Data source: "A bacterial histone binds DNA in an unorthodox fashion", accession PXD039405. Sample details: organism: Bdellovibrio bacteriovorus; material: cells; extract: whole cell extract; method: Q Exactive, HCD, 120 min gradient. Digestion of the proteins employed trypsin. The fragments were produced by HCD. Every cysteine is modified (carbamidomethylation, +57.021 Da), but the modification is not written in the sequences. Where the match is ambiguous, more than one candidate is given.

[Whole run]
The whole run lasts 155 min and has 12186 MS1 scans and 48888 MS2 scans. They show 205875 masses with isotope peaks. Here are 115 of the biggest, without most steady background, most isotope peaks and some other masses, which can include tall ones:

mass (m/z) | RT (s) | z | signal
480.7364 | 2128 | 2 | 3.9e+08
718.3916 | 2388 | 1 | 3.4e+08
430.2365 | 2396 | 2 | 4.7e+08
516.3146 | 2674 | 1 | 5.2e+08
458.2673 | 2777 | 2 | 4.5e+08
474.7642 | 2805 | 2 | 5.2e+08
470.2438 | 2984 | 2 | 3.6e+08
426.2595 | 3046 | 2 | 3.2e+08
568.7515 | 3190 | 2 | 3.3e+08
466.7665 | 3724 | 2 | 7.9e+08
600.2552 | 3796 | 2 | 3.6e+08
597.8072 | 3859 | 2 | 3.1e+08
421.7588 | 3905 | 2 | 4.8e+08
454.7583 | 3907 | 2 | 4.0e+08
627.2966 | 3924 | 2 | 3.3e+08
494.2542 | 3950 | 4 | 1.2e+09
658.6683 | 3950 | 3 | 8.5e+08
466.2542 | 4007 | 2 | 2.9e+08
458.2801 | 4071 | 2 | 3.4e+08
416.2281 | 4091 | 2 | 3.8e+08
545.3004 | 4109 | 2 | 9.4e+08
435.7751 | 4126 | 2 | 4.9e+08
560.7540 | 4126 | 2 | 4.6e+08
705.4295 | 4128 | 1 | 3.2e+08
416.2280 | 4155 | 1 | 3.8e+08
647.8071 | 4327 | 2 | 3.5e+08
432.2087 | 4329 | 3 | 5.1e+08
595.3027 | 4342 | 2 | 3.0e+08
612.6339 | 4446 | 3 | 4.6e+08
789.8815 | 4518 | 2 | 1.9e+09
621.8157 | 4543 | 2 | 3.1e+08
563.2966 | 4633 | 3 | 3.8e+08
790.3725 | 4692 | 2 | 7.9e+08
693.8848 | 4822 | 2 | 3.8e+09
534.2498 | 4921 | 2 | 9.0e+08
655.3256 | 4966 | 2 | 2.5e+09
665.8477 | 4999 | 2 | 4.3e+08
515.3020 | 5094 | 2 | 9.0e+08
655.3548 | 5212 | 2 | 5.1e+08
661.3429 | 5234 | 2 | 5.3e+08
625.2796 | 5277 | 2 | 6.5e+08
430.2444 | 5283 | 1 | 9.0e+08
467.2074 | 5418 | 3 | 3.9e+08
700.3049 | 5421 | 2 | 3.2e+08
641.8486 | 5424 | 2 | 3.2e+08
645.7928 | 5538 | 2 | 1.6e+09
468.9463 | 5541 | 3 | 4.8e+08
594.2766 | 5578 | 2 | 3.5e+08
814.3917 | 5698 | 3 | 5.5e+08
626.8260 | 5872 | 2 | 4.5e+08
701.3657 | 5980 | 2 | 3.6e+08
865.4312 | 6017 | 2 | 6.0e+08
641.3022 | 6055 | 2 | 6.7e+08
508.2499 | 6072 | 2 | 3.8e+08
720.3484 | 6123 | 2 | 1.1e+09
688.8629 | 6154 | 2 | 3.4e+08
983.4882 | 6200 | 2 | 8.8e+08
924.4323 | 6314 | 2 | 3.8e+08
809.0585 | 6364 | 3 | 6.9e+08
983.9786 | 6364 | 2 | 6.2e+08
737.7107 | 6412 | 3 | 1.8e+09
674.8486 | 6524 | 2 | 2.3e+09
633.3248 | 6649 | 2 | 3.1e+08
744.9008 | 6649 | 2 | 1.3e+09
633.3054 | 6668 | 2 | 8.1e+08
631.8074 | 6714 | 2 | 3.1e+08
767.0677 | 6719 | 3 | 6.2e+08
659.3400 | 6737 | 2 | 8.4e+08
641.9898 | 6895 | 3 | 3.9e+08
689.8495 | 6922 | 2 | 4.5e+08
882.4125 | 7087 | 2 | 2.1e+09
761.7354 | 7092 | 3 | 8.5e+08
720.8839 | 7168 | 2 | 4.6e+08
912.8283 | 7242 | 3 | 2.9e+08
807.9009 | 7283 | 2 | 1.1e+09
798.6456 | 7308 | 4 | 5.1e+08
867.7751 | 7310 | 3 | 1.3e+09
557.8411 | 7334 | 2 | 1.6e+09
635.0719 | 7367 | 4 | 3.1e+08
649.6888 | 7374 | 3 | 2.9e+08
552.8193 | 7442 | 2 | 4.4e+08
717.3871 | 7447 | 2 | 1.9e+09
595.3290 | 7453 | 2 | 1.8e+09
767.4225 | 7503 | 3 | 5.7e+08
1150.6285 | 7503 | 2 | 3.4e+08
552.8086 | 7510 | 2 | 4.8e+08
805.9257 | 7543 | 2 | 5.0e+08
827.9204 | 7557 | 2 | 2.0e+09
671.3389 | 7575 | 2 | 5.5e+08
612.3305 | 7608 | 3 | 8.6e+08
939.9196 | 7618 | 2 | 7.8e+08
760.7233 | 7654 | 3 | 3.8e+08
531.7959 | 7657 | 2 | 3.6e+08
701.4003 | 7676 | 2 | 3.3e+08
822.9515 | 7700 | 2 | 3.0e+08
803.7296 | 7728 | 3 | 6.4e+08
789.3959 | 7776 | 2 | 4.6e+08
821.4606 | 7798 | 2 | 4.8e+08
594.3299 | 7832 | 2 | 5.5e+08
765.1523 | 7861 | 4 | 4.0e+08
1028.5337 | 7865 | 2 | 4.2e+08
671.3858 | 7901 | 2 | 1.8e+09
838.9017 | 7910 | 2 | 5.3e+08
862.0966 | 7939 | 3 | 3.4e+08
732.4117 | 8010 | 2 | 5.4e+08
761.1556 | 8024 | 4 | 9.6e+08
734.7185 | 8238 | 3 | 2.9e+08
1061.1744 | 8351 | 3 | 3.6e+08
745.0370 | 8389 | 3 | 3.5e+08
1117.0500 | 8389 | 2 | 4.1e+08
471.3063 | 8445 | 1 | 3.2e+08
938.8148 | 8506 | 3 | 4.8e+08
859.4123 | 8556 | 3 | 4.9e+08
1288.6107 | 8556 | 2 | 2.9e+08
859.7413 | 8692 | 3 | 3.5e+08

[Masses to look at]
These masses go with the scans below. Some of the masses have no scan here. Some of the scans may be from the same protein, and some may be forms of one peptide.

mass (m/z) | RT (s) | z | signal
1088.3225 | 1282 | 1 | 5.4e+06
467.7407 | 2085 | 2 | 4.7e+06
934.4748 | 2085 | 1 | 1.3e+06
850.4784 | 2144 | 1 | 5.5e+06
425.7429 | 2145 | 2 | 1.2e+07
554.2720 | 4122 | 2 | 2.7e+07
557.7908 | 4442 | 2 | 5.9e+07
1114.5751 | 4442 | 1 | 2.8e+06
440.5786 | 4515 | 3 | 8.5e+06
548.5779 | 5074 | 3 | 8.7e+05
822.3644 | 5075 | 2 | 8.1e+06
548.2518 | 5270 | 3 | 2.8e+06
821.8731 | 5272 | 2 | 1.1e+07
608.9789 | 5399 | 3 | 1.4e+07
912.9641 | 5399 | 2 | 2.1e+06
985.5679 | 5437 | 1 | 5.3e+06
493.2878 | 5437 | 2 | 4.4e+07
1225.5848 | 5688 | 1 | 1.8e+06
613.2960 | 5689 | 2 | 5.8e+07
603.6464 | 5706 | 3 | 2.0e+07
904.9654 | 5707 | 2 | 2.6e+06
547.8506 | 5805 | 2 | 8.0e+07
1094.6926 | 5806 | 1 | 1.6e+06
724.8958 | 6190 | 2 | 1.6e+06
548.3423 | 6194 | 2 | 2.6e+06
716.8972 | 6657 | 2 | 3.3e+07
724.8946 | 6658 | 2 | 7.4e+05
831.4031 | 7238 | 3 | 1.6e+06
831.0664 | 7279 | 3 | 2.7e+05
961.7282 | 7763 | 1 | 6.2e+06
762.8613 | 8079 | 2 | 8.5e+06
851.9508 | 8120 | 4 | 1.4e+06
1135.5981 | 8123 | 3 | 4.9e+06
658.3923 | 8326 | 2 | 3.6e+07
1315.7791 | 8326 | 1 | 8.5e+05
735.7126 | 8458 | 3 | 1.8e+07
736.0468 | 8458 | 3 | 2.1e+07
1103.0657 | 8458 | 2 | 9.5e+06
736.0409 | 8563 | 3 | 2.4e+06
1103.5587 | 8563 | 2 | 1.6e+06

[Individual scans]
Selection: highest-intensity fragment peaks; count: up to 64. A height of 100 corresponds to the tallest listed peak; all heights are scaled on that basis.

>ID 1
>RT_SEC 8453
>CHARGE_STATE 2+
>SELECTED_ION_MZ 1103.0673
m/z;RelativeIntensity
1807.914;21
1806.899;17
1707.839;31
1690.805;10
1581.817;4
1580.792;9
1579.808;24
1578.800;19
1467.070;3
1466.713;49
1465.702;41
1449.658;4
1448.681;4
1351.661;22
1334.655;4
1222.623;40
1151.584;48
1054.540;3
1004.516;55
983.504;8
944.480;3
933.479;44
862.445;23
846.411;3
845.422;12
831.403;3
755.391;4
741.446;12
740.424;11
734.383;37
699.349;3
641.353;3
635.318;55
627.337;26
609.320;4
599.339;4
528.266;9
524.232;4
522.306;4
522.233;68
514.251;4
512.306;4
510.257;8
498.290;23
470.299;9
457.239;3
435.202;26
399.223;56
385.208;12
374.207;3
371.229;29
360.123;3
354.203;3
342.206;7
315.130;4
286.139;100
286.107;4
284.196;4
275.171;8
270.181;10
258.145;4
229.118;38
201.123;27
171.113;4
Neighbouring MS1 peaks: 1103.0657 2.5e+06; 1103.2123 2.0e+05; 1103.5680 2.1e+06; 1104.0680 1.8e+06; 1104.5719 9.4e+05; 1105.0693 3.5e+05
Likeliest peptide: DIGLVELNEAFAAQVLSCQK, probability 0.99
Source protein: Acetyl-CoA acyltransferase (Bd1835, Q6MM13)
Matched peaks: internal IG = 171.113, a2 = 201.123, b2 = 229.118, a3 = 258.145, internal GLV = 270.181, y2 = 275.171, internal IGL = 284.196, b3 = 286.139, internal NEA = 315.130, a4 = 371.229, b4 = 399.223, y3 = 435.202, a5 = 470.299, b5 = 498.290, y4 = 522.233, a6 = 599.339, b6-H2O = 609.320, b6 = 627.337, y5 = 635.318, y6 = 734.383, b7 = 740.424, y7-NH3 = 845.422, y7 = 862.445, y8 = 933.479, b9 = 983.504, y9 = 1004.516, b10 = 1054.540, y10 = 1151.584, y11 = 1222.623, y12 = 1351.661, y13-NH3 = 1448.681, y13 = 1465.702, y13 M+1 = 1466.713, y14 = 1578.800, y14 M+1 = 1579.808, y15-NH3 = 1690.805, y15 = 1707.839, y16 = 1806.899, y16 M+1 = 1807.914

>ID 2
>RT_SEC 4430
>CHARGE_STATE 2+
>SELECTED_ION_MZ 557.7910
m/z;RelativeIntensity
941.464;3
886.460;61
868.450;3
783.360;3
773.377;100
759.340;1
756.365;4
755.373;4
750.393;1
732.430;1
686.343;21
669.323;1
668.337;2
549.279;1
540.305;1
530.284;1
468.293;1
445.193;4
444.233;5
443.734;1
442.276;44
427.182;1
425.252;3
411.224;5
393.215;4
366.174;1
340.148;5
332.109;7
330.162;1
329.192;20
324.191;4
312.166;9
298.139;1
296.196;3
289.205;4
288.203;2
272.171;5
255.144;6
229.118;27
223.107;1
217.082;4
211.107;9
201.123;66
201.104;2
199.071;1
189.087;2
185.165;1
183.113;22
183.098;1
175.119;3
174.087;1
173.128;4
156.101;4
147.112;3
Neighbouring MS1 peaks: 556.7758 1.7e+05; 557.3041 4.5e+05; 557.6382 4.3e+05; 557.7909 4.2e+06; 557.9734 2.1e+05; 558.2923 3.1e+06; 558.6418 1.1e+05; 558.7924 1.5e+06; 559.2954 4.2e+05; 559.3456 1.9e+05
Likeliest peptide: EVISEDIGPR, probability 0.99
Source protein: Acetyl-CoA acyltransferase (Bd1835, Q6MM13)
Matched peaks: y1 = 175.119, internal SE-CO = 189.087, internal SE-H2O = 199.071, a2 = 201.123, b2-H2O = 211.107, internal SE = 217.082, b2 = 229.118, y2-NH3 = 255.144, y2 = 272.171, y3-NH3 = 312.166, b3-H2O = 324.191, y3 = 329.192, internal SED = 332.109, b4-H2O = 411.224, y4-NH3 = 425.252, y4 = 442.276, y8++ = 443.734, internal ISED = 445.193, parent-NH3++ = 549.279, y6-H2O = 668.337, y6-NH3 = 669.323, y6 = 686.343, y7-H2O = 755.373, y7 = 773.377, y8-H2O = 868.450, y8 = 886.460

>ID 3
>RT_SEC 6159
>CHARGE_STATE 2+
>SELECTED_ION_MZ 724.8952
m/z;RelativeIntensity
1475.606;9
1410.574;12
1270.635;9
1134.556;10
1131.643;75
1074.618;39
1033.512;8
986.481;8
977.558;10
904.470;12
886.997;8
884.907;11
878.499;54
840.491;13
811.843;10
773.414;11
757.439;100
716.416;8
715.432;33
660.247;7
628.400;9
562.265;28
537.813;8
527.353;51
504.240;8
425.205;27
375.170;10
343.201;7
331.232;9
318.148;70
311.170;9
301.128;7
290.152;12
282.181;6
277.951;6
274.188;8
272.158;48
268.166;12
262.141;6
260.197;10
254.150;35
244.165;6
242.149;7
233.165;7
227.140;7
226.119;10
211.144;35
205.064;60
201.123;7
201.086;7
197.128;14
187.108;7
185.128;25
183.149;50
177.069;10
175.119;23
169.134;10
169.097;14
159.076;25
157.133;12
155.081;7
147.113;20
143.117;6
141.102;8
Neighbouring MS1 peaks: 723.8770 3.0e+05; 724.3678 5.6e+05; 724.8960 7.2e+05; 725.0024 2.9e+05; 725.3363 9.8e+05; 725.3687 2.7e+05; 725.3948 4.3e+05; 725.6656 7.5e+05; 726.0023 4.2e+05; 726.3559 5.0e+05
Likeliest peptide: M[+15.9949]GLGPVYSTPVALK, probability 0.99
Source protein: Acetyl-CoA acyltransferase (Bd1835, Q6MM13)
Matched peaks: y1 = 147.113, a2 = 177.069, b2 = 205.064, b3-CH4SO = 254.150, y2 = 260.197, internal LGP = 268.166, a3 = 290.152, b4-CH4SO = 311.170, b3 = 318.148, y3 = 331.232, b4 = 375.170, y5 = 527.353, y10++ = 537.813, y6 = 628.400, y7 = 715.432, y8 = 878.499, y9 = 977.558, y10 = 1074.618, y11 = 1131.643

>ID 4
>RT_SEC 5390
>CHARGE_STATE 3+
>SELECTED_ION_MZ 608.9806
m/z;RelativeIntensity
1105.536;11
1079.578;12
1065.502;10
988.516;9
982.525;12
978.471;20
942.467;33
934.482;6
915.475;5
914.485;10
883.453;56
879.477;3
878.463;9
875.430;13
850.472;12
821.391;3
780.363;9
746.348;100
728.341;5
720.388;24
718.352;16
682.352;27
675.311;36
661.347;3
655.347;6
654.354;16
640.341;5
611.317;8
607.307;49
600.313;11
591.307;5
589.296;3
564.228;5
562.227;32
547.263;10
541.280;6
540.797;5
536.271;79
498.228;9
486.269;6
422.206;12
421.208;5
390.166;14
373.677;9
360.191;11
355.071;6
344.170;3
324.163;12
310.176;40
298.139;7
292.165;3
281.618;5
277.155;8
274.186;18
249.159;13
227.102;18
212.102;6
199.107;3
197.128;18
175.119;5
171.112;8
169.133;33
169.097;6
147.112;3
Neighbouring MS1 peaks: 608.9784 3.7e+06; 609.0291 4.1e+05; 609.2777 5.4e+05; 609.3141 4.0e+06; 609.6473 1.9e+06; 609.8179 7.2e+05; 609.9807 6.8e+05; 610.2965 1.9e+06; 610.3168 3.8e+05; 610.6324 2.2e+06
Likeliest peptide: M[+15.9949]REEIAPVYLAPEYK, probability 0.99
Source protein: Acetyl-CoA acyltransferase (Bd1835, Q6MM13)
Matched peaks: y1 = 147.112, internal AP = 169.097, internal PV-CO = 169.133, internal PV = 197.128, internal PE-CO = 199.107, internal PE = 227.102, internal YL-CO = 249.159, internal YL = 277.155, b4++ = 281.618, y2-H2O = 292.165, internal APE = 298.139, y2 = 310.176, internal PVY = 360.191, b6++ = 373.677, internal PEY = 390.166, y3-H2O = 421.208, b7++ = 422.206, b4-CH4SO = 498.228, y4 = 536.271, b4 = 562.227, y5-H2O = 589.296, y5 = 607.307, b5-CH4SO = 611.317, b5 = 675.311, b6-CH4SO = 682.352, a6 = 718.352, y6 = 720.388, b6-H2O = 728.341, b6 = 746.348, y7 = 883.453, b8 = 942.467, y8 = 982.525, y9 = 1079.578, b9 = 1105.536

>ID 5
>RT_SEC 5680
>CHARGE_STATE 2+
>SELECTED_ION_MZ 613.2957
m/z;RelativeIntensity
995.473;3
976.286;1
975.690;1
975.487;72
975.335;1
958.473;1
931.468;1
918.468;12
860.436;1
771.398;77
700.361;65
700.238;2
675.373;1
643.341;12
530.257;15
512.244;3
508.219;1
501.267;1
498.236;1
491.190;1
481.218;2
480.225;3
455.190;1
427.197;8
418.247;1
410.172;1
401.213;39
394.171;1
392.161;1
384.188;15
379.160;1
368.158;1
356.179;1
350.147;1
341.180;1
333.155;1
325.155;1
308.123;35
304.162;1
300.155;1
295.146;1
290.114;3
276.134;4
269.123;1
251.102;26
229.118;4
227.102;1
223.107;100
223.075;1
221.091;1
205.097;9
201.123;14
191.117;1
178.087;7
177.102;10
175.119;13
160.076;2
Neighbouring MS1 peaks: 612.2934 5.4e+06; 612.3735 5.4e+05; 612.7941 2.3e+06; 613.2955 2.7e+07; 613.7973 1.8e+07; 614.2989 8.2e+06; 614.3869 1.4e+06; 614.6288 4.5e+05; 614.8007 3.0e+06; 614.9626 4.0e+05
Likeliest peptide: SYGFAGLEPER, probability 0.99
Source protein: Acetyl-CoA acyltransferase (Bd1835, Q6MM13)
Matched peaks: y1 = 175.119, internal GF-CO = 177.102, internal GF = 205.097, internal YG = 221.091, a2 = 223.107, internal EP = 227.102, b2 = 251.102, internal GFA = 276.134, b3-H2O = 290.114, internal GLE = 300.155, y2 = 304.162, b3 = 308.123, internal GFAG = 333.155, internal YGF = 368.158, y3-NH3 = 384.188, y3 = 401.213, a4 = 427.197, b4 = 455.190, b5-H2O = 508.219, y4-H2O = 512.244, y4 = 530.257, y5 = 643.341, y6 = 700.361, y7 = 771.398, y8 = 918.468, y9 = 975.487

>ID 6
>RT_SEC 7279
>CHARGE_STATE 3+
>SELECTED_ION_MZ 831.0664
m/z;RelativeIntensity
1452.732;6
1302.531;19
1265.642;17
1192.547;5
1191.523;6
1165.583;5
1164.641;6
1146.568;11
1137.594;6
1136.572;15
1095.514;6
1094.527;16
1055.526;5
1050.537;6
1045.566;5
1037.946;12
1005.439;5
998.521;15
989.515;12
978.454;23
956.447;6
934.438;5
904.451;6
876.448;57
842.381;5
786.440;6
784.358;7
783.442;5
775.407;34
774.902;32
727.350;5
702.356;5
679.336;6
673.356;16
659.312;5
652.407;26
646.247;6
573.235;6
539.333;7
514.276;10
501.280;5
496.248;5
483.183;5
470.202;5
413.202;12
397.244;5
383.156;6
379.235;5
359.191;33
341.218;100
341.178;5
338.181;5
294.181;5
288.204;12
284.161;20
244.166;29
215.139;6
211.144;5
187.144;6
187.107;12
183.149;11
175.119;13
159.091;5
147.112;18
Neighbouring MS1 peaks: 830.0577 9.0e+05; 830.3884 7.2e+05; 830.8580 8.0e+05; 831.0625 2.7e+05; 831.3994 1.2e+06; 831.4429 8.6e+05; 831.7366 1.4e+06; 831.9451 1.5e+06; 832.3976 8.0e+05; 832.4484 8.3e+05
Likeliest peptide: SGTMDVILAGGTENM[+15.9949]SQMPTLPPK, probability 0.75; SGTM[+15.9949]DVILAGGTENMSQMPTLPPK, probability 0.15
Source protein: Acetyl-CoA acyltransferase (Bd1835, Q6MM13)
Matched peaks (top candidate): y1 = 147.112, y2 = 244.166, y3 = 341.218, b6-H2O = 573.235, y6 = 652.407, y7 = 783.442, y9 = 998.521

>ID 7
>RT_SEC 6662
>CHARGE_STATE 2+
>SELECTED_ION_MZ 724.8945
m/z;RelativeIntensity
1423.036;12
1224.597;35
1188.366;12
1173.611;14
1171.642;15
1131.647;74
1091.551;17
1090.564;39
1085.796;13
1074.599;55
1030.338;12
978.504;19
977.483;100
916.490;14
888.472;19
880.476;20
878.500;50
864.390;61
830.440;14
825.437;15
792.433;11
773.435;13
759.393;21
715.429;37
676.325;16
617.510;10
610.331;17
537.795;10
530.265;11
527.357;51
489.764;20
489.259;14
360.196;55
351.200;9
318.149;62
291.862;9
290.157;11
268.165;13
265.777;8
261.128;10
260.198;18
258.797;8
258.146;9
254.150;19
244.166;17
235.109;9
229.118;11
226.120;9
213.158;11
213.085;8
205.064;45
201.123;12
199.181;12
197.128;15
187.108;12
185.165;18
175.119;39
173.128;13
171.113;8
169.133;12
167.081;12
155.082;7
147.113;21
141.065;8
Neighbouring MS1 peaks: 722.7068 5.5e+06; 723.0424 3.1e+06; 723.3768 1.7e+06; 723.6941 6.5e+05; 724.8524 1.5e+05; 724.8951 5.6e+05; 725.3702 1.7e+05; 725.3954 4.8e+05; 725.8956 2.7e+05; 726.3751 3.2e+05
The same precursor as scan 3, but 8 min later. Recurring here: that scan's b2, b3, y1, y2, y5, y7, y8 and y11.
Likeliest peptide: M[+15.9949]GLGPVYSTPVALK, probability 0.99
Source protein: Acetyl-CoA acyltransferase (Bd1835, Q6MM13)
Matched peaks: b2-CH4SO = 141.065, y1 = 147.113, b2 = 205.064, b3-CH4SO = 254.150, y2 = 260.198, internal LGP = 268.165, a3 = 290.157, b3 = 318.149, y5 = 527.357, y7 = 715.429, y8 = 878.500, y11 = 1131.647

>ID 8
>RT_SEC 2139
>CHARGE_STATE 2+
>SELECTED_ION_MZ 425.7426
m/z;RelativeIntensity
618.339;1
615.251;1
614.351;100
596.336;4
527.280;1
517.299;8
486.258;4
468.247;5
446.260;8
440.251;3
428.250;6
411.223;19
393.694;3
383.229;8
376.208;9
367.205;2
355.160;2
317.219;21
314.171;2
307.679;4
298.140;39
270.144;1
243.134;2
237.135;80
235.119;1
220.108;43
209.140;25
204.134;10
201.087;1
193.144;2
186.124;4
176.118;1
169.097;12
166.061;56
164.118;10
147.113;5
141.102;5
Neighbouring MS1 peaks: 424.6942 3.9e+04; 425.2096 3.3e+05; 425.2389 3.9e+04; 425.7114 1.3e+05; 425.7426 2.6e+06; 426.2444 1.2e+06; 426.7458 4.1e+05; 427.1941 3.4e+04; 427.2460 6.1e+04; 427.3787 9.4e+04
Likeliest peptide: VHPAELGK, probability 0.99
Source protein: Acetyl-CoA acyltransferase (Bd1835, Q6MM13)
Matched peaks: internal PA-CO = 141.102, y1 = 147.113, internal PA = 169.097, y2-H2O = 186.124, internal AE = 201.087, y2 = 204.134, a2 = 209.140, internal HP = 235.119, b2 = 237.135, internal EL = 243.134, internal PAE = 298.140, y6++ = 307.679, internal AEL = 314.171, y3 = 317.219, y7-H2O++ = 367.205, y7++ = 376.208, internal PAEL = 411.223, y4-H2O = 428.250, y4 = 446.260, internal PAELG = 468.247, y5 = 517.299, y6-H2O = 596.336, y6 = 614.351

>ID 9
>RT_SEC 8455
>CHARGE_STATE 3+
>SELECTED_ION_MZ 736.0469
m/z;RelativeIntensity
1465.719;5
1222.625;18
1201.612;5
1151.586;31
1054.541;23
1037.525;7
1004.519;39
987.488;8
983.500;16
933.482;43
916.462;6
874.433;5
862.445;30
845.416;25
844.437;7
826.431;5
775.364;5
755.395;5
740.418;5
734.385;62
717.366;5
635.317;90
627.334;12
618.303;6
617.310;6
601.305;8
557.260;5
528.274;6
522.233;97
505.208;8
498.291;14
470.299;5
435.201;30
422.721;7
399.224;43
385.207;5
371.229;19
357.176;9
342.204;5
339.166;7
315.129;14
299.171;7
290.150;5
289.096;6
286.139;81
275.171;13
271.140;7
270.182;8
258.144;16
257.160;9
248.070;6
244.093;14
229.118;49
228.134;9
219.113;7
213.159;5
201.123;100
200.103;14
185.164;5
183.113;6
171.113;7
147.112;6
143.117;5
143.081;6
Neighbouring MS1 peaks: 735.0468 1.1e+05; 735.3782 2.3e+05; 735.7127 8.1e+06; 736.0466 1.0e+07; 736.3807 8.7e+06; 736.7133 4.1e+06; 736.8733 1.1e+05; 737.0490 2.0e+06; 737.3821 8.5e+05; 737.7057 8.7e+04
Likeliest peptide: DIGLVELNEAFAAQVLSCQK with an M+1 precursor, probability 0.99
Source protein: Acetyl-CoA acyltransferase (Bd1835, Q6MM13)
Matched peaks: internal AA = 143.081, internal IG-CO = 143.117, y1 = 147.112, internal IG = 171.113, internal LV-CO = 185.164, internal AQ = 200.103, a2 = 201.123, internal LV = 213.159, internal AF = 219.113, internal LN = 228.134, b2 = 229.118, internal NE = 244.093, internal SC = 248.070, y2-H2O = 257.160, a3 = 258.144, internal GLV = 270.182, internal AAQ = 271.140, y2 = 275.171, b3 = 286.139, internal CQ = 289.096, internal AFA = 290.150, internal AQV = 299.171, internal NEA = 315.129, internal ELN-H2O = 339.166, internal LVE = 342.204, internal ELN = 357.176, a4 = 371.229, b4 = 399.224, y7-H2O++ = 422.721, y3 = 435.201, a5 = 470.299, b5 = 498.291, y4-NH3 = 505.208, y4 = 522.233, y5-H2O = 617.310, b6 = 627.334, y5 = 635.317, y6-NH3 = 717.366, y6 = 734.385, b7 = 740.418, y7-H2O = 844.437, y7-NH3 = 845.416, y7 = 862.445, y8-NH3 = 916.462, y8 = 933.482, b9 = 983.500, y9-NH3 = 987.488, y9 = 1004.519, b10 = 1054.541, y10 = 1151.586, b11 = 1201.612, y11 = 1222.625, y13 = 1465.719

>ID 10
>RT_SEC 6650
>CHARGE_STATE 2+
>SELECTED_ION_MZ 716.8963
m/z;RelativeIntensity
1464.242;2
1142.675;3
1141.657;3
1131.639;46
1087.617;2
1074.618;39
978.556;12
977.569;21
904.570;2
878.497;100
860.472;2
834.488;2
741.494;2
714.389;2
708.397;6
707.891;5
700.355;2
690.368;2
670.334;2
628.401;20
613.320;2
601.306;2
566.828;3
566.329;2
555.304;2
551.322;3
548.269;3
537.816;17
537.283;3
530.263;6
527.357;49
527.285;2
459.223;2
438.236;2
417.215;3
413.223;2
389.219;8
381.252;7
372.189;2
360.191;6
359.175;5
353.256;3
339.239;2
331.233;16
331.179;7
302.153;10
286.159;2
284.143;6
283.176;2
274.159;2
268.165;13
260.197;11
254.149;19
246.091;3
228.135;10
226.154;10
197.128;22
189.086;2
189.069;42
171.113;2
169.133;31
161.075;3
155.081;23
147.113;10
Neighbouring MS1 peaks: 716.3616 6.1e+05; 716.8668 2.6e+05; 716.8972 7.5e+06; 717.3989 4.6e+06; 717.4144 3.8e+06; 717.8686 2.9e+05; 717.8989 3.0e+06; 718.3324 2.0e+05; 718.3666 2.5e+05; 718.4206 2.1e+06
Relative to scan 7, this peptide measures about 16.00 Da lighter. The peaks in common include scan 7's y1, y2, y5, y8 and y11. Shifted by that mass: scan 7's b2 to 189.069, b3 to 302.153.
Likeliest peptide: MGLGPVYSTPVALK, probability 0.99
Source protein: Acetyl-CoA acyltransferase (Bd1835, Q6MM13)
Matched peaks: y1 = 147.113, internal GP = 155.081, a2 = 161.075, internal PV-CO = 169.133, internal GL = 171.113, b2 = 189.069, internal ST = 189.086, internal PV = 197.128, internal GLG = 228.135, internal GPV = 254.149, y2 = 260.197, internal LGP = 268.165, a3 = 274.159, b3-H2O = 284.143, b3 = 302.153, a4 = 331.179, y3 = 331.233, b4 = 359.175, internal PVY = 360.191, internal PVAL = 381.252, internal GPVY = 417.215, y5 = 527.357, b6-H2O = 537.283, y10++ = 537.816, internal PVYST = 548.269, y11++ = 566.329, y11++ M+1 = 566.828, y6 = 628.401, b7-H2O = 700.355, parent-H2O++ = 707.891, parent-H2O++ M+1 = 708.397, y8 = 878.497, y9 = 977.569, y10 = 1074.618, y11 = 1131.639

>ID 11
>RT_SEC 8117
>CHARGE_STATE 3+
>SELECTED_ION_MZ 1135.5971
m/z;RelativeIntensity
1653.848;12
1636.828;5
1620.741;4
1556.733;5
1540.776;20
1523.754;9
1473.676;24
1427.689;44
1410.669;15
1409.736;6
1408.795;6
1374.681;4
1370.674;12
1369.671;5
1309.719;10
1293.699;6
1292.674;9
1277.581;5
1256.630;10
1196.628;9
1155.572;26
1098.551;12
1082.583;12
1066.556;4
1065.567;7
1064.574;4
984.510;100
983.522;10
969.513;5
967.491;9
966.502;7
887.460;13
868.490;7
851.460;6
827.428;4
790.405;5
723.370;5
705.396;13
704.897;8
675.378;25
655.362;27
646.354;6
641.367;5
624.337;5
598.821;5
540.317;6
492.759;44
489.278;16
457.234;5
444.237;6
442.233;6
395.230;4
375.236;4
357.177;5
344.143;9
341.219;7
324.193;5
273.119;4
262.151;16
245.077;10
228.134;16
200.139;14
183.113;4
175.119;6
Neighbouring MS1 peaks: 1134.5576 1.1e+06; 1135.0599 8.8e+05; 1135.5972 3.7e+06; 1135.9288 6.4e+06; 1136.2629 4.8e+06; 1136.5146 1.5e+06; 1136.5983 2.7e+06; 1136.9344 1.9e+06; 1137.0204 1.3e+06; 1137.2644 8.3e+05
Likeliest peptide: QVIAQTNLDVNLVDEVIIGNTGNPPDSVNISR, probability 0.99
Source protein: Acetyl-CoA acyltransferase (Bd1835, Q6MM13)
Matched peaks: y1 = 175.119, a2 = 200.139, b2 = 228.134, internal DE = 245.077, y2 = 262.151, internal GNT = 273.119, b3-NH3 = 324.193, b3 = 341.219, internal VDE = 344.143, y3 = 375.236, b4-NH3 = 395.230, internal NLDV = 442.233, y8++ = 444.237, y4 = 489.278, y9++ = 492.759, b5 = 540.317, b6-NH3 = 624.337, b6 = 641.367, y6 = 675.378, y7 = 790.405, y16++ = 827.428, b8-NH3 = 851.460, b8 = 868.490, y8 = 887.460, b9-NH3 = 966.502, y9-NH3 = 967.491, b9 = 983.522, y9 = 984.510, b10-H2O = 1064.574, b10-NH3 = 1065.567, b10 = 1082.583, y10 = 1098.551, y11 = 1155.572, b11 = 1196.628, y12 = 1256.630, b12-NH3 = 1292.674, b12 = 1309.719, y13 = 1370.674, b13 = 1408.795, y14-NH3 = 1410.669, y14 = 1427.689, y15-NH3 = 1523.754, y15 = 1540.776, y16-NH3 = 1636.828, y16 = 1653.848

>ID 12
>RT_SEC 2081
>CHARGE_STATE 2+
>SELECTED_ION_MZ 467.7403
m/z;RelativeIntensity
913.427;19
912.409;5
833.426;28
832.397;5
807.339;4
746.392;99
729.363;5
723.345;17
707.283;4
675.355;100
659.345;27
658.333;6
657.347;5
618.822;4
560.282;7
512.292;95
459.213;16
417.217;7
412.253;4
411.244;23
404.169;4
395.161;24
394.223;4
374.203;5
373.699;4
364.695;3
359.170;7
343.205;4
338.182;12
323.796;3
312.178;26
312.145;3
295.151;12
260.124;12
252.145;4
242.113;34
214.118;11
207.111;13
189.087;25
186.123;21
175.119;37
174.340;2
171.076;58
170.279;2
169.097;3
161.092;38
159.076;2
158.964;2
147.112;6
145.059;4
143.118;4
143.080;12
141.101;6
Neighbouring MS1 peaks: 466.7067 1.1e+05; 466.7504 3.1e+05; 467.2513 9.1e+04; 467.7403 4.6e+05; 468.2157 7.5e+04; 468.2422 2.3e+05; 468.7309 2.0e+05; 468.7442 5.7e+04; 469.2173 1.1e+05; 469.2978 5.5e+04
Likeliest peptide: TSAYTVHR, probability 0.99
Source protein: Acetyl-CoA acyltransferase (Bd1835, Q6MM13)
Matched peaks: internal SA = 159.076, a2 = 161.092, b2-H2O = 171.076, y1 = 175.119, b2 = 189.087, b3-H2O = 242.113, b3 = 260.124, y2-NH3 = 295.151, y2 = 312.178, y5++ = 338.182, y6-H2O++ = 364.695, y6++ = 373.699, y3-NH3 = 394.223, y3 = 411.244, y7++ = 417.217, y4 = 512.292, y5-H2O = 657.347, y5-NH3 = 658.333, y5 = 675.355, y6-NH3 = 729.363, y6 = 746.392, y7 = 833.426

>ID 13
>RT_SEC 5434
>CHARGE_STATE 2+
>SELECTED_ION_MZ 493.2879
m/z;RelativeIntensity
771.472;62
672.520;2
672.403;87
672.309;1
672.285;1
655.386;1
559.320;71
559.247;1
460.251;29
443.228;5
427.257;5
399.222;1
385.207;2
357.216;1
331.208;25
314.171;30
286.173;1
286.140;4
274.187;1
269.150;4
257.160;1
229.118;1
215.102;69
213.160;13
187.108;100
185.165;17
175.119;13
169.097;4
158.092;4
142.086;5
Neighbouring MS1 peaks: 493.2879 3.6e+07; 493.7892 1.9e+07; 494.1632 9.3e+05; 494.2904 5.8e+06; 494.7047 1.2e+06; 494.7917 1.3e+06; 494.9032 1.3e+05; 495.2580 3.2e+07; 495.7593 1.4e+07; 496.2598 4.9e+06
Likeliest peptide: DVVLVEGVR, probability 0.99
Source protein: Acetyl-CoA acyltransferase (Bd1835, Q6MM13)
Matched peaks: y1-NH3 = 158.092, y1 = 175.119, internal VL-CO = 185.165, a2 = 187.108, internal VL = 213.160, b2 = 215.102, internal VE = 229.118, y2-NH3 = 257.160, y2 = 274.187, internal VEG = 286.140, a3 = 286.173, b3 = 314.171, y3 = 331.208, internal VEGV = 385.207, internal LVEG = 399.222, b4 = 427.257, y4-NH3 = 443.228, y4 = 460.251, y5 = 559.320, y6 = 672.403, y7 = 771.472

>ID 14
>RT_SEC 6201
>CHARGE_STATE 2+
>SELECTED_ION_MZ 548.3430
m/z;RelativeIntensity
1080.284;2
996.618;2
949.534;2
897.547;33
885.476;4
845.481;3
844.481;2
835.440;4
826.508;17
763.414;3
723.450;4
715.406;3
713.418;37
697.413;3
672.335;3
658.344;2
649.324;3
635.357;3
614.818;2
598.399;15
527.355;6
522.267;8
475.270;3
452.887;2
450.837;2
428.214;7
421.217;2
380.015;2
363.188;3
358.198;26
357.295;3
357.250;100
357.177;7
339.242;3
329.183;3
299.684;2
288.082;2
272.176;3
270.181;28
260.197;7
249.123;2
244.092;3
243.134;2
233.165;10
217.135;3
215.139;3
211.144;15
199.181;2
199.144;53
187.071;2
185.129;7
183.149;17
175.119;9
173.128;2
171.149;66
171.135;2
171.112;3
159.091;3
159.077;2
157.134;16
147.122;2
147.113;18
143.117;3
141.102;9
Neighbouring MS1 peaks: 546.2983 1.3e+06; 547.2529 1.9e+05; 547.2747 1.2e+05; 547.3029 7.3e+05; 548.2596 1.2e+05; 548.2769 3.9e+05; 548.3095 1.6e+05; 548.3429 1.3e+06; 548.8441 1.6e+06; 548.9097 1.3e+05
Likeliest peptide: VVALN[+0.9840]AGIPLK, probability 0.99
Source protein: Acetyl-CoA acyltransferase (Bd1835, Q6MM13)
Matched peaks: internal VA-CO = 143.117, y1 = 147.113, internal AL-CO = 157.134, internal N[+0.9840]A-CO = 159.077, internal VA = 171.112, a2 = 171.149, internal IP-CO = 183.149, internal AL = 185.129, internal N[+0.9840]A = 187.071, b2 = 199.144, internal IP = 211.144, internal N[+0.9840]AG = 244.092, y2 = 260.197, b3 = 270.181, y3-H2O = 339.242, internal LN[+0.9840]AG = 357.177, y3 = 357.250, y5 = 527.355, y6 = 598.399, y7 = 713.418, y8 = 826.508, y9 = 897.547, y10 = 996.618

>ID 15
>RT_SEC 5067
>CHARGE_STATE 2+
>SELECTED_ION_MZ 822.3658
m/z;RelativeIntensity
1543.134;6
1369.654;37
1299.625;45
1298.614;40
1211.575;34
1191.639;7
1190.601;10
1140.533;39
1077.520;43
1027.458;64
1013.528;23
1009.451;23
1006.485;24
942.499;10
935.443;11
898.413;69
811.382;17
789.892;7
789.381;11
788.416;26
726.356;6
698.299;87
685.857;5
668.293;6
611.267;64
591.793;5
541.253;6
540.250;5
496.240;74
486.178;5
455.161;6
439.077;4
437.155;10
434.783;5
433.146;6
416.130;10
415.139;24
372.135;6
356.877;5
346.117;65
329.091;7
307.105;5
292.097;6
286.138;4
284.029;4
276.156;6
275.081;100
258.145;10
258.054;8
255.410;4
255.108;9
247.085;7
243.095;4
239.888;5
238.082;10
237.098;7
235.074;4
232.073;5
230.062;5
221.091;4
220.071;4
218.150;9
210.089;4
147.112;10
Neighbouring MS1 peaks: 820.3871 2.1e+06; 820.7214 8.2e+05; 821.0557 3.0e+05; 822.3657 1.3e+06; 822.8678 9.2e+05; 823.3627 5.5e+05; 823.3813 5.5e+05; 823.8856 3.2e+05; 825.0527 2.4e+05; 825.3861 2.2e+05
Likeliest peptide: NCASALESISN[+0.9840]GYEK, probability 0.99
Source protein: Acetyl-CoA acyltransferase (Bd1835, Q6MM13)
Matched peaks: y1 = 147.112, internal GY = 221.091, internal CA = 232.073, a2 = 247.085, b2-NH3 = 258.054, y2-H2O = 258.145, b2 = 275.081, y2 = 276.156, b3-NH3 = 329.091, b3 = 346.117, b4-H2O = 415.139, b4-NH3 = 416.130, b4 = 433.146, b5-H2O = 486.178, y4 = 496.240, y5 = 611.267, y6 = 698.299, y7 = 811.382, y8 = 898.413, y9-H2O = 1009.451, y9 = 1027.458, y10 = 1140.533, y11 = 1211.575, y12 = 1298.614, y12 M+1 = 1299.625, y13 = 1369.654

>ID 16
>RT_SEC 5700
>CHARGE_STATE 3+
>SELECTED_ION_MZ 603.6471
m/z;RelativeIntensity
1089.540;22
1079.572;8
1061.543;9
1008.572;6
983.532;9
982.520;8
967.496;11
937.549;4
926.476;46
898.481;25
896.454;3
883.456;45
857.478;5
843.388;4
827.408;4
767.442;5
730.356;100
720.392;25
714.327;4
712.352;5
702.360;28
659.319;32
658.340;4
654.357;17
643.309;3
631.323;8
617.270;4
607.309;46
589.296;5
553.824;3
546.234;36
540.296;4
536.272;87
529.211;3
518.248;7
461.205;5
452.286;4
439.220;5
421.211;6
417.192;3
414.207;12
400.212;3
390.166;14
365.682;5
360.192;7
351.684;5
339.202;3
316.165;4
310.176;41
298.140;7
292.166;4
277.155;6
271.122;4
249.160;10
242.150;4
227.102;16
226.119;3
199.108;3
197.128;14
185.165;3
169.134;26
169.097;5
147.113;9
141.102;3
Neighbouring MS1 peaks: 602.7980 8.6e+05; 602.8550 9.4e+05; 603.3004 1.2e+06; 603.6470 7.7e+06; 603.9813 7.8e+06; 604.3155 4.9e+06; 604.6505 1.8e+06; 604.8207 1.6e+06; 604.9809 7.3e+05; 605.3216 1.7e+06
Compared with scan 4, this peptide measures about 16.00 Da lighter. Shared peaks include that scan's y1, y2, y4, y5, y6, y7, y8 and y9. Moved by the same mass, divided by the ion's charge: that scan's b4 to 546.234, b5 to 659.319, b6 to 730.356, b6++ to 365.682, b7++ to 414.207.
Likeliest peptide: MREEIAPVYLAPEYK, probability 0.99
Source protein: Acetyl-CoA acyltransferase (Bd1835, Q6MM13)
Matched peaks: internal AP-CO = 141.102, y1 = 147.113, internal AP = 169.097, internal PV-CO = 169.134, internal PV = 197.128, internal PE-CO = 199.108, internal PE = 227.102, internal YL-CO = 249.160, b2-NH3 = 271.122, internal YL = 277.155, y2-H2O = 292.166, internal APE = 298.140, y2 = 310.176, internal PVY = 360.192, b6++ = 365.682, internal PEY = 390.166, b7++ = 414.207, b3 = 417.192, y3-H2O = 421.211, y3 = 439.220, internal APEY = 461.205, b4-NH3 = 529.211, y4 = 536.272, y9++ = 540.296, b4 = 546.234, y5-H2O = 589.296, y5 = 607.309, a5 = 631.323, b5 = 659.319, a6 = 702.360, b6-H2O = 712.352, y6 = 720.392, b6 = 730.356, b7 = 827.408, y7 = 883.456, a8 = 898.481, b8 = 926.476, y8 = 982.520, y8 M+1 = 983.532, a9 = 1061.543, y9 = 1079.572, b9 = 1089.540

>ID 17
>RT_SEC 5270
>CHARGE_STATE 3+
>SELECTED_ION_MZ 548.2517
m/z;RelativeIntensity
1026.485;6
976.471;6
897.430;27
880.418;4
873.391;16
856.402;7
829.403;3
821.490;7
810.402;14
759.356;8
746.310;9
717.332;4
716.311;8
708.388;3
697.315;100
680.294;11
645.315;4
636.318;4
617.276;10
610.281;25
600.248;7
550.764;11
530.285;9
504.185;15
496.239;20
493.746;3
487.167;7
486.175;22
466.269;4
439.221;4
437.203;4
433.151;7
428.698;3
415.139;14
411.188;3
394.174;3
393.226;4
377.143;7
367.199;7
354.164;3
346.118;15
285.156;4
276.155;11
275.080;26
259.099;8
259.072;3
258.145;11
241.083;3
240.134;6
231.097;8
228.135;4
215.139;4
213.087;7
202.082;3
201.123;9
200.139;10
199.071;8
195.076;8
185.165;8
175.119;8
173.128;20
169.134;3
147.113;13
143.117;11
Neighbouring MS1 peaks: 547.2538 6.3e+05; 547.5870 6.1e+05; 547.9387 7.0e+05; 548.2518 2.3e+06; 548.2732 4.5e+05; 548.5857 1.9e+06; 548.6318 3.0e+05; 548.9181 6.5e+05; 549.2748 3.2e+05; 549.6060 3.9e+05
Against scan 15, this peptide measures about 0.98 Da lighter. Recurring here: that scan's b2, b3, b4, y1, y2 and y4. Shifted by that mass: scan 15's y5 to 610.281, y6 to 697.315, y7 to 810.402, y8 to 897.430, y9 to 1026.485.
Likeliest peptide: NCASALESISNGYEK, probability 0.99
Source protein: Acetyl-CoA acyltransferase (Bd1835, Q6MM13)
Matched peaks: y1 = 147.113, internal SI-CO = 173.128, internal SI = 201.123, internal SN = 202.082, y2-H2O = 258.145, b2 = 275.080, y2 = 276.155, b3 = 346.118, b4-H2O = 415.139, b4 = 433.151, y3 = 439.221, b5-H2O = 486.175, b5-NH3 = 487.167, y4 = 496.239, b5 = 504.185, b6-NH3 = 600.248, y5 = 610.281, b6 = 617.276, y6-NH3 = 680.294, y6 = 697.315, b7 = 746.310, y7 = 810.402, y8 = 897.430, y9 = 1026.485
Another precursor seems to contribute: EEIGINLNNDHFAR, 3+, precursor 547.94. Ions: y1 = 175.119, y3 = 393.226, y4 = 530.285, y6 = 759.356, y7 = 873.391

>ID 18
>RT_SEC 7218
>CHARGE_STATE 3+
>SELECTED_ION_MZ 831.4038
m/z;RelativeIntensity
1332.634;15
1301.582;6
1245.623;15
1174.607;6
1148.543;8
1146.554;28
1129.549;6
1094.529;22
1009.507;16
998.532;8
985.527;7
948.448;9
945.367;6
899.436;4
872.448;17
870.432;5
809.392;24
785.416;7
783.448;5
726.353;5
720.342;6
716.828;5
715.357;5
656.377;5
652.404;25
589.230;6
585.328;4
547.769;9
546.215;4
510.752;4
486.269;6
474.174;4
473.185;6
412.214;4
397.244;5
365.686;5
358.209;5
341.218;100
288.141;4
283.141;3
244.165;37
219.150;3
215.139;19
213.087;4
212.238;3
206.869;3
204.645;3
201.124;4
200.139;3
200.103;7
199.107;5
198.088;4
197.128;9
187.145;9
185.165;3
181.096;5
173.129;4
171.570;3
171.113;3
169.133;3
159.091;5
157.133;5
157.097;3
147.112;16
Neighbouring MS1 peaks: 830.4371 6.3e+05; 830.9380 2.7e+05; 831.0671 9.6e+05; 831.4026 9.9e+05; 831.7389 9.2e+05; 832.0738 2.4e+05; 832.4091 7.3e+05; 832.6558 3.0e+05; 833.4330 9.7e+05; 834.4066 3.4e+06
Likeliest peptide: SGTM[+15.9949]DVILAGGTENMSQMPTLPPK with an M+1 precursor, probability 0.40; SGTMDVILAGGTENM[+15.9949]SQMPTLPPK with an M+1 precursor, probability 0.35; other, probability 0.25
Source protein: Acetyl-CoA acyltransferase (Bd1835, Q6MM13), if the peptide is right
Matched peaks (top candidate): y1 = 147.112, y3++ = 171.113, y2 = 244.165, y3 = 341.218, b6-H2O = 589.230, y6 = 652.404, y7 = 783.448, y9 = 998.532

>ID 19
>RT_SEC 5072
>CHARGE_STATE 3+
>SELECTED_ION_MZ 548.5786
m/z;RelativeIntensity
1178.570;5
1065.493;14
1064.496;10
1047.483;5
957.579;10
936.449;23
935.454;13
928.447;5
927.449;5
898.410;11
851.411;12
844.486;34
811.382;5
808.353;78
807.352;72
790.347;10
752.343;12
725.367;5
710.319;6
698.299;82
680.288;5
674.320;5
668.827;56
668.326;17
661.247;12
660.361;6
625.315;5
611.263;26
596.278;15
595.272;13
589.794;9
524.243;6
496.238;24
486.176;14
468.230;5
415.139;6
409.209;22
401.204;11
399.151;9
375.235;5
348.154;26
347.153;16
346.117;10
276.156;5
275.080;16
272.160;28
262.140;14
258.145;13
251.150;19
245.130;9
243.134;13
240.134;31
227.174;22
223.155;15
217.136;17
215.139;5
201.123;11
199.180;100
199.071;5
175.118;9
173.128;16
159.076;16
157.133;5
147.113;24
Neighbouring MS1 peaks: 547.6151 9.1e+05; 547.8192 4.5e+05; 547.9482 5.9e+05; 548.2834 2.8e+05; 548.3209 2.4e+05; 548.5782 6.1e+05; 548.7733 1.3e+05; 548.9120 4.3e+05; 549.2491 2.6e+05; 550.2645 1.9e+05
The same neutral mass as scan 15, at another charge and at about the same time. The peaks in common include that scan's b3, y1, y2, y4, y5, y6, y7 and y8.
Likeliest peptide: NCASALESISN[+0.9840]GYEK, probability 0.99
Source protein: Acetyl-CoA acyltransferase (Bd1835, Q6MM13)
Matched peaks: y1 = 147.113, y2-H2O = 258.145, internal SAL = 272.160, b2 = 275.080, y2 = 276.156, b3 = 346.117, internal SALE = 401.204, b4-H2O = 415.139, b5-H2O = 486.176, y4 = 496.238, y5 = 611.263, y6-H2O = 680.288, y6 = 698.299, y7 = 811.382, y8 = 898.410

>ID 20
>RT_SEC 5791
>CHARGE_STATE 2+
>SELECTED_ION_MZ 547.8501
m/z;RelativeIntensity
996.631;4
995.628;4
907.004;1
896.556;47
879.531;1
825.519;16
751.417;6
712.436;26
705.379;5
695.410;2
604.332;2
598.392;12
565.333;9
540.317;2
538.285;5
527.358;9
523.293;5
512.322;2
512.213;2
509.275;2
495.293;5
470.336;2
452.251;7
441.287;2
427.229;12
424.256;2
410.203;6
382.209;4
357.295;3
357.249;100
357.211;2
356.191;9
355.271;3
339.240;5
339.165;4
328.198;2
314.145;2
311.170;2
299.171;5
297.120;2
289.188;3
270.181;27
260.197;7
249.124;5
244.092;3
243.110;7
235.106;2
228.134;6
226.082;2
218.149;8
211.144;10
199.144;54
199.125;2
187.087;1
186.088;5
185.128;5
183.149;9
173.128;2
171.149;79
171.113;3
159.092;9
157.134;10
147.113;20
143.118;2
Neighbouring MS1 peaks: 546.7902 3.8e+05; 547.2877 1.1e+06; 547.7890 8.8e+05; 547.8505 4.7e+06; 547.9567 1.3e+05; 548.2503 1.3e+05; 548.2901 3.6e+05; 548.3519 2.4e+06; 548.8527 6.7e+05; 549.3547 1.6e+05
Against scan 14, this peptide measures about 0.99 Da lighter. Shared peaks include that scan's b2, b3, y1, y2, y3, y5 and y6. Shifted by that mass: that scan's y7 to 712.436, y8 to 825.519, y9 to 896.556, y10 to 995.628.
Likeliest peptide: VVALNAGIPLK, probability 0.99
Source protein: Acetyl-CoA acyltransferase (Bd1835, Q6MM13)
Matched peaks: internal VA-CO = 143.118, y1 = 147.113, internal AL-CO = 157.134, internal VA = 171.113, a2 = 171.149, internal IP-CO = 183.149, internal AL = 185.128, internal NA = 186.088, b2 = 199.144, internal IP = 211.144, internal LN = 228.134, internal NAG = 243.110, y2 = 260.197, b3 = 270.181, internal ALN = 299.171, y3-H2O = 339.240, internal LNAG = 356.191, y3 = 357.249, y4 = 470.336, y5 = 527.358, y6 = 598.392, y7-NH3 = 695.410, y7 = 712.436, y8 = 825.519, y9-NH3 = 879.531, y9 = 896.556, y10 = 995.628, y10 M+1 = 996.631
Another precursor seems to contribute: QDVWLYAAK, 2+, precursor 547.29. Ions: y2 = 218.149, b2 = 244.092, y3 = 289.188, y4 = 452.251, y5 = 565.333, y6 = 751.417

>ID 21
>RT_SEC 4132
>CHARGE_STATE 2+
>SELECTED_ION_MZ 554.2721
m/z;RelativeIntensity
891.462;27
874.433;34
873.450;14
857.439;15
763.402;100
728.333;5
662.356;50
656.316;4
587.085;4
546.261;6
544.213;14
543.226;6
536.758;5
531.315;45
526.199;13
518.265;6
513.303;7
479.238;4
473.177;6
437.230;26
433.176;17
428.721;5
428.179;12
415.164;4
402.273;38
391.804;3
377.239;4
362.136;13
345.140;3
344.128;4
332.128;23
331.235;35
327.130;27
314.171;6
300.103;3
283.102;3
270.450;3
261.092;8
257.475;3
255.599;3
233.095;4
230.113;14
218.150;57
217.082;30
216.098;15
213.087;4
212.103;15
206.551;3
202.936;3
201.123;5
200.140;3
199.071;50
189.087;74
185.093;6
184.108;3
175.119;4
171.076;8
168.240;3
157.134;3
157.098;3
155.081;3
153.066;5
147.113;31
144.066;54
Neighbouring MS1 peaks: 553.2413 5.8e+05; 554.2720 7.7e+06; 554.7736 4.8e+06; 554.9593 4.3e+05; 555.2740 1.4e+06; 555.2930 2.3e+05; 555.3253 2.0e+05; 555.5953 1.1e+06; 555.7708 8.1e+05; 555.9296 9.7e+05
Likeliest peptide: DTQTMEALAK, probability 0.70; ESQTMEALAK, probability 0.20
Matched peaks (top candidate): y1 = 147.113, a2 = 189.087, b2-H2O = 199.071, y2-H2O = 200.140, y2-NH3 = 201.123, internal TQ-H2O = 212.103, b2 = 217.082, y2 = 218.150, internal TQ = 230.113, internal TM = 233.095, internal ME = 261.092, internal EAL = 314.171, b3-H2O = 327.130, y3 = 331.235, internal MEA = 332.128, internal TME-H2O = 344.128, b3 = 345.140, internal TME = 362.136, y4 = 402.273, b4-H2O = 428.179, internal TMEA = 433.176, y8-H2O++ = 437.230, y5-H2O = 513.303, y5 = 531.315, y6 = 662.356, y7 = 763.402, y8-H2O = 873.450, y8-NH3 = 874.433, y8 = 891.462

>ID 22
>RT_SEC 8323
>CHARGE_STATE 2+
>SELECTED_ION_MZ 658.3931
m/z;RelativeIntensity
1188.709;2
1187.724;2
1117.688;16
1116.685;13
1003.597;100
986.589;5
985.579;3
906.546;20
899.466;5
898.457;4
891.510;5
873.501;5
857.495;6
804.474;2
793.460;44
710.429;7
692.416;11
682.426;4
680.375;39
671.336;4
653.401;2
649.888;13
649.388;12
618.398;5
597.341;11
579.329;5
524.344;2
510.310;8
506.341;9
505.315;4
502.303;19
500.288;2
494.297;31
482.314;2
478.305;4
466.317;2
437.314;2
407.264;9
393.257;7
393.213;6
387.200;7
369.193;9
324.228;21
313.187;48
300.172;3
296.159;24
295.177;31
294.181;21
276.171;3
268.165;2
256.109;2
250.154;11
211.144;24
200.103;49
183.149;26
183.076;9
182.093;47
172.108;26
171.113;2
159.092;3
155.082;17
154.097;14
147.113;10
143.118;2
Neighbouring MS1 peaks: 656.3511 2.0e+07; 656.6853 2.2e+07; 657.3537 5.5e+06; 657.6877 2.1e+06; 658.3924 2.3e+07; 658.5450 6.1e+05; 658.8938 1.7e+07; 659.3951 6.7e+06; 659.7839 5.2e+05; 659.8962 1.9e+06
Likeliest peptide: QALPLLWSLFK, probability 0.99
Source protein: Acetyl-CoA acyltransferase (Bd1835, Q6MM13)
Matched peaks: y1 = 147.113, W immonium = 159.092, a2 = 172.108, b2-H2O = 182.093, b2-NH3 = 183.076, internal LP-CO = 183.149, b2 = 200.103, internal LP = 211.144, y2-H2O = 276.171, y2 = 294.181, b3-H2O = 295.177, b3-NH3 = 296.159, internal LW = 300.172, b3 = 313.187, internal LPL = 324.228, internal LWS-H2O = 369.193, internal LWS = 387.200, b4-NH3 = 393.213, y3 = 407.264, internal LPLL = 437.314, y4 = 494.297, internal LLWS = 500.288, y8++ = 502.303, b5-H2O = 505.315, internal PLLW = 510.310, internal PLLWS = 597.341, b6-H2O = 618.398, parent-H2O++ = 649.388, parent-H2O++ M+1 = 649.888, y5 = 680.375, internal PLLWSL = 710.429, y6 = 793.460, b7-H2O = 804.474, b8-H2O = 891.510, y7 = 906.546, y8-H2O = 985.579, y8 = 1003.597, y9 = 1116.685, y9 M+1 = 1117.688, y10 = 1187.724

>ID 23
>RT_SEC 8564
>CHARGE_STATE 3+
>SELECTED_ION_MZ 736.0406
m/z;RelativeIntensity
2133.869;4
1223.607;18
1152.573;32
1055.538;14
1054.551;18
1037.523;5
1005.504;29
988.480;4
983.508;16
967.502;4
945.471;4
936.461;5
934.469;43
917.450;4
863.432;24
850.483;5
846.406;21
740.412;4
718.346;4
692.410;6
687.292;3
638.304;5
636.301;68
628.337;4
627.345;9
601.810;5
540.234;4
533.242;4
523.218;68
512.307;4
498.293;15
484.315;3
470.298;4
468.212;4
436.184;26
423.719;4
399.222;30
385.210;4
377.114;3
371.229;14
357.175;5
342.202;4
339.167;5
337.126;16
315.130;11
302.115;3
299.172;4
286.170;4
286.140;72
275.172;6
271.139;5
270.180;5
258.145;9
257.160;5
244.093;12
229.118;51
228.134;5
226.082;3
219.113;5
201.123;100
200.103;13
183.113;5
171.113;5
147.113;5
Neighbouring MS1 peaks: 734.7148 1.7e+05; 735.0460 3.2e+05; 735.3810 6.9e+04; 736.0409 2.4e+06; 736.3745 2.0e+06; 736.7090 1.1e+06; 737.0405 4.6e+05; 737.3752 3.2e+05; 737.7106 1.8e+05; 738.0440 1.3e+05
Relative to scan 1, the neutral mass is about 0.98 Da heavier. The peaks in common include scan 1's b2, b3, b4, b5, b6, b7, b9 and b10. Moved by the same mass: that scan's y3 to 436.184, y4 to 523.218, y5 to 636.301, y7 to 863.432, y8 to 934.469.
Likeliest peptide: DIGLVELNEAFAAQVLSCQ[+0.9840]K, probability 0.95
Source protein: Acetyl-CoA acyltransferase (Bd1835, Q6MM13)
Matched peaks: y1 = 147.113, internal IG = 171.113, internal AQ = 200.103, a2 = 201.123, internal AF = 219.113, internal NE-H2O = 226.082, internal LN = 228.134, b2 = 229.118, internal NE = 244.093, a3 = 258.145, internal GLV = 270.180, internal AAQ = 271.139, b3 = 286.140, internal AQV = 299.172, internal NEA = 315.130, internal ELN-H2O = 339.167, internal LVE = 342.202, internal ELN = 357.175, a4 = 371.229, internal SCQ[+0.9840] = 377.114, b4 = 399.222, y3 = 436.184, a5 = 470.298, b5 = 498.293, y4 = 523.218, b6 = 627.345, y5 = 636.301, y6-NH3 = 718.346, b7 = 740.412, y7-NH3 = 846.406, y7 = 863.432, y8-NH3 = 917.450, y8 = 934.469, b9 = 983.508, y9-NH3 = 988.480, y9 = 1005.504, b10-NH3 = 1037.523, b10 = 1054.551, y10 = 1152.573, y11 = 1223.607

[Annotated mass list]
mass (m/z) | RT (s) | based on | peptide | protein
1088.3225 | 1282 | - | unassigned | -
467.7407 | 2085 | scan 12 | TSAYTVHR | Acetyl-CoA acyltransferase (Q6MM13)
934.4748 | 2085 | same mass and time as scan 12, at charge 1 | TSAYTVHR | Acetyl-CoA acyltransferase (Q6MM13)
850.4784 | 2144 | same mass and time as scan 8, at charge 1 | VHPAELGK | Acetyl-CoA acyltransferase (Q6MM13)
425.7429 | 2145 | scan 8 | VHPAELGK | Acetyl-CoA acyltransferase (Q6MM13)
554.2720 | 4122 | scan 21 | DTQTMEALAK (uncertain) | -
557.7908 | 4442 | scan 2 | EVISEDIGPR | Acetyl-CoA acyltransferase (Q6MM13)
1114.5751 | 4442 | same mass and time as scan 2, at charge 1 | EVISEDIGPR | Acetyl-CoA acyltransferase (Q6MM13)
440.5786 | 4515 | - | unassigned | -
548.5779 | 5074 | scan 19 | NCASALESISN[+0.9840]GYEK | Acetyl-CoA acyltransferase (Q6MM13)
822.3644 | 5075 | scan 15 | NCASALESISN[+0.9840]GYEK | Acetyl-CoA acyltransferase (Q6MM13)
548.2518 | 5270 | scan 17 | NCASALESISNGYEK | Acetyl-CoA acyltransferase (Q6MM13)
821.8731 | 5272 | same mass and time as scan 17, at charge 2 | NCASALESISNGYEK | Acetyl-CoA acyltransferase (Q6MM13)
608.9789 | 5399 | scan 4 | M[+15.9949]REEIAPVYLAPEYK | Acetyl-CoA acyltransferase (Q6MM13)
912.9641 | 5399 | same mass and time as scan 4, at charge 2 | M[+15.9949]REEIAPVYLAPEYK | Acetyl-CoA acyltransferase (Q6MM13)
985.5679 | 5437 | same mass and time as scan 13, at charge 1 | DVVLVEGVR | Acetyl-CoA acyltransferase (Q6MM13)
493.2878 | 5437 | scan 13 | DVVLVEGVR | Acetyl-CoA acyltransferase (Q6MM13)
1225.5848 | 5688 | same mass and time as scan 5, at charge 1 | SYGFAGLEPER | Acetyl-CoA acyltransferase (Q6MM13)
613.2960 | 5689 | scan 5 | SYGFAGLEPER | Acetyl-CoA acyltransferase (Q6MM13)
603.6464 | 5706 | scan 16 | MREEIAPVYLAPEYK | Acetyl-CoA acyltransferase (Q6MM13)
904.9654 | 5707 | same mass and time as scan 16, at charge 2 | MREEIAPVYLAPEYK | Acetyl-CoA acyltransferase (Q6MM13)
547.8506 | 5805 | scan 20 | VVALNAGIPLK | Acetyl-CoA acyltransferase (Q6MM13)
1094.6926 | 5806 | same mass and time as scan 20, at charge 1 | VVALNAGIPLK | Acetyl-CoA acyltransferase (Q6MM13)
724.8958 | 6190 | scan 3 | M[+15.9949]GLGPVYSTPVALK | Acetyl-CoA acyltransferase (Q6MM13)
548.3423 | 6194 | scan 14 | VVALN[+0.9840]AGIPLK | Acetyl-CoA acyltransferase (Q6MM13)
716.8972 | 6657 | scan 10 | MGLGPVYSTPVALK | Acetyl-CoA acyltransferase (Q6MM13)
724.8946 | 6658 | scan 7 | M[+15.9949]GLGPVYSTPVALK | Acetyl-CoA acyltransferase (Q6MM13)
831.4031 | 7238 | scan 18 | SGTM[+15.9949]DVILAGGTENMSQMPTLPPK with an M+1 precursor (only a guess) | Acetyl-CoA acyltransferase (Q6MM13), if the peptide is right
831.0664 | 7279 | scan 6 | SGTMDVILAGGTENM[+15.9949]SQMPTLPPK (site uncertain) | Acetyl-CoA acyltransferase (Q6MM13)
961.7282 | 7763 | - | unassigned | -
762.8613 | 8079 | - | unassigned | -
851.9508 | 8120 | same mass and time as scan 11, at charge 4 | QVIAQTNLDVNLVDEVIIGNTGNPPDSVNISR | Acetyl-CoA acyltransferase (Q6MM13)
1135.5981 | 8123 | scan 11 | QVIAQTNLDVNLVDEVIIGNTGNPPDSVNISR | Acetyl-CoA acyltransferase (Q6MM13)
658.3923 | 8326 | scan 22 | QALPLLWSLFK | Acetyl-CoA acyltransferase (Q6MM13)
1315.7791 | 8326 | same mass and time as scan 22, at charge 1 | QALPLLWSLFK | Acetyl-CoA acyltransferase (Q6MM13)
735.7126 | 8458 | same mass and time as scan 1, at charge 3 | DIGLVELNEAFAAQVLSCQK | Acetyl-CoA acyltransferase (Q6MM13)
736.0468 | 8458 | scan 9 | DIGLVELNEAFAAQVLSCQK with an M+1 precursor | Acetyl-CoA acyltransferase (Q6MM13)
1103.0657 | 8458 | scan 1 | DIGLVELNEAFAAQVLSCQK | Acetyl-CoA acyltransferase (Q6MM13)
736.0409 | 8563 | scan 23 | DIGLVELNEAFAAQVLSCQ[+0.9840]K | Acetyl-CoA acyltransferase (Q6MM13)
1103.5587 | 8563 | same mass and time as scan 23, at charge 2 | DIGLVELNEAFAAQVLSCQ[+0.9840]K | Acetyl-CoA acyltransferase (Q6MM13)

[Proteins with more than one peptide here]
- Scans 1, 2, 3, 4, 5, 6, 7, 8, 9, 10, 11, 12, 13, 14, 15, 16, 17, 19, 20, 22 and 23: 13 peptides of Acetyl-CoA acyltransferase (Bd1835, Q6MM13). These scans cover residues 6-14, 27-34, 39-104, 107-130, 147-157, 232-256, 314-338 and 346-365 of its 447 residues. Scan 18 may belong here too.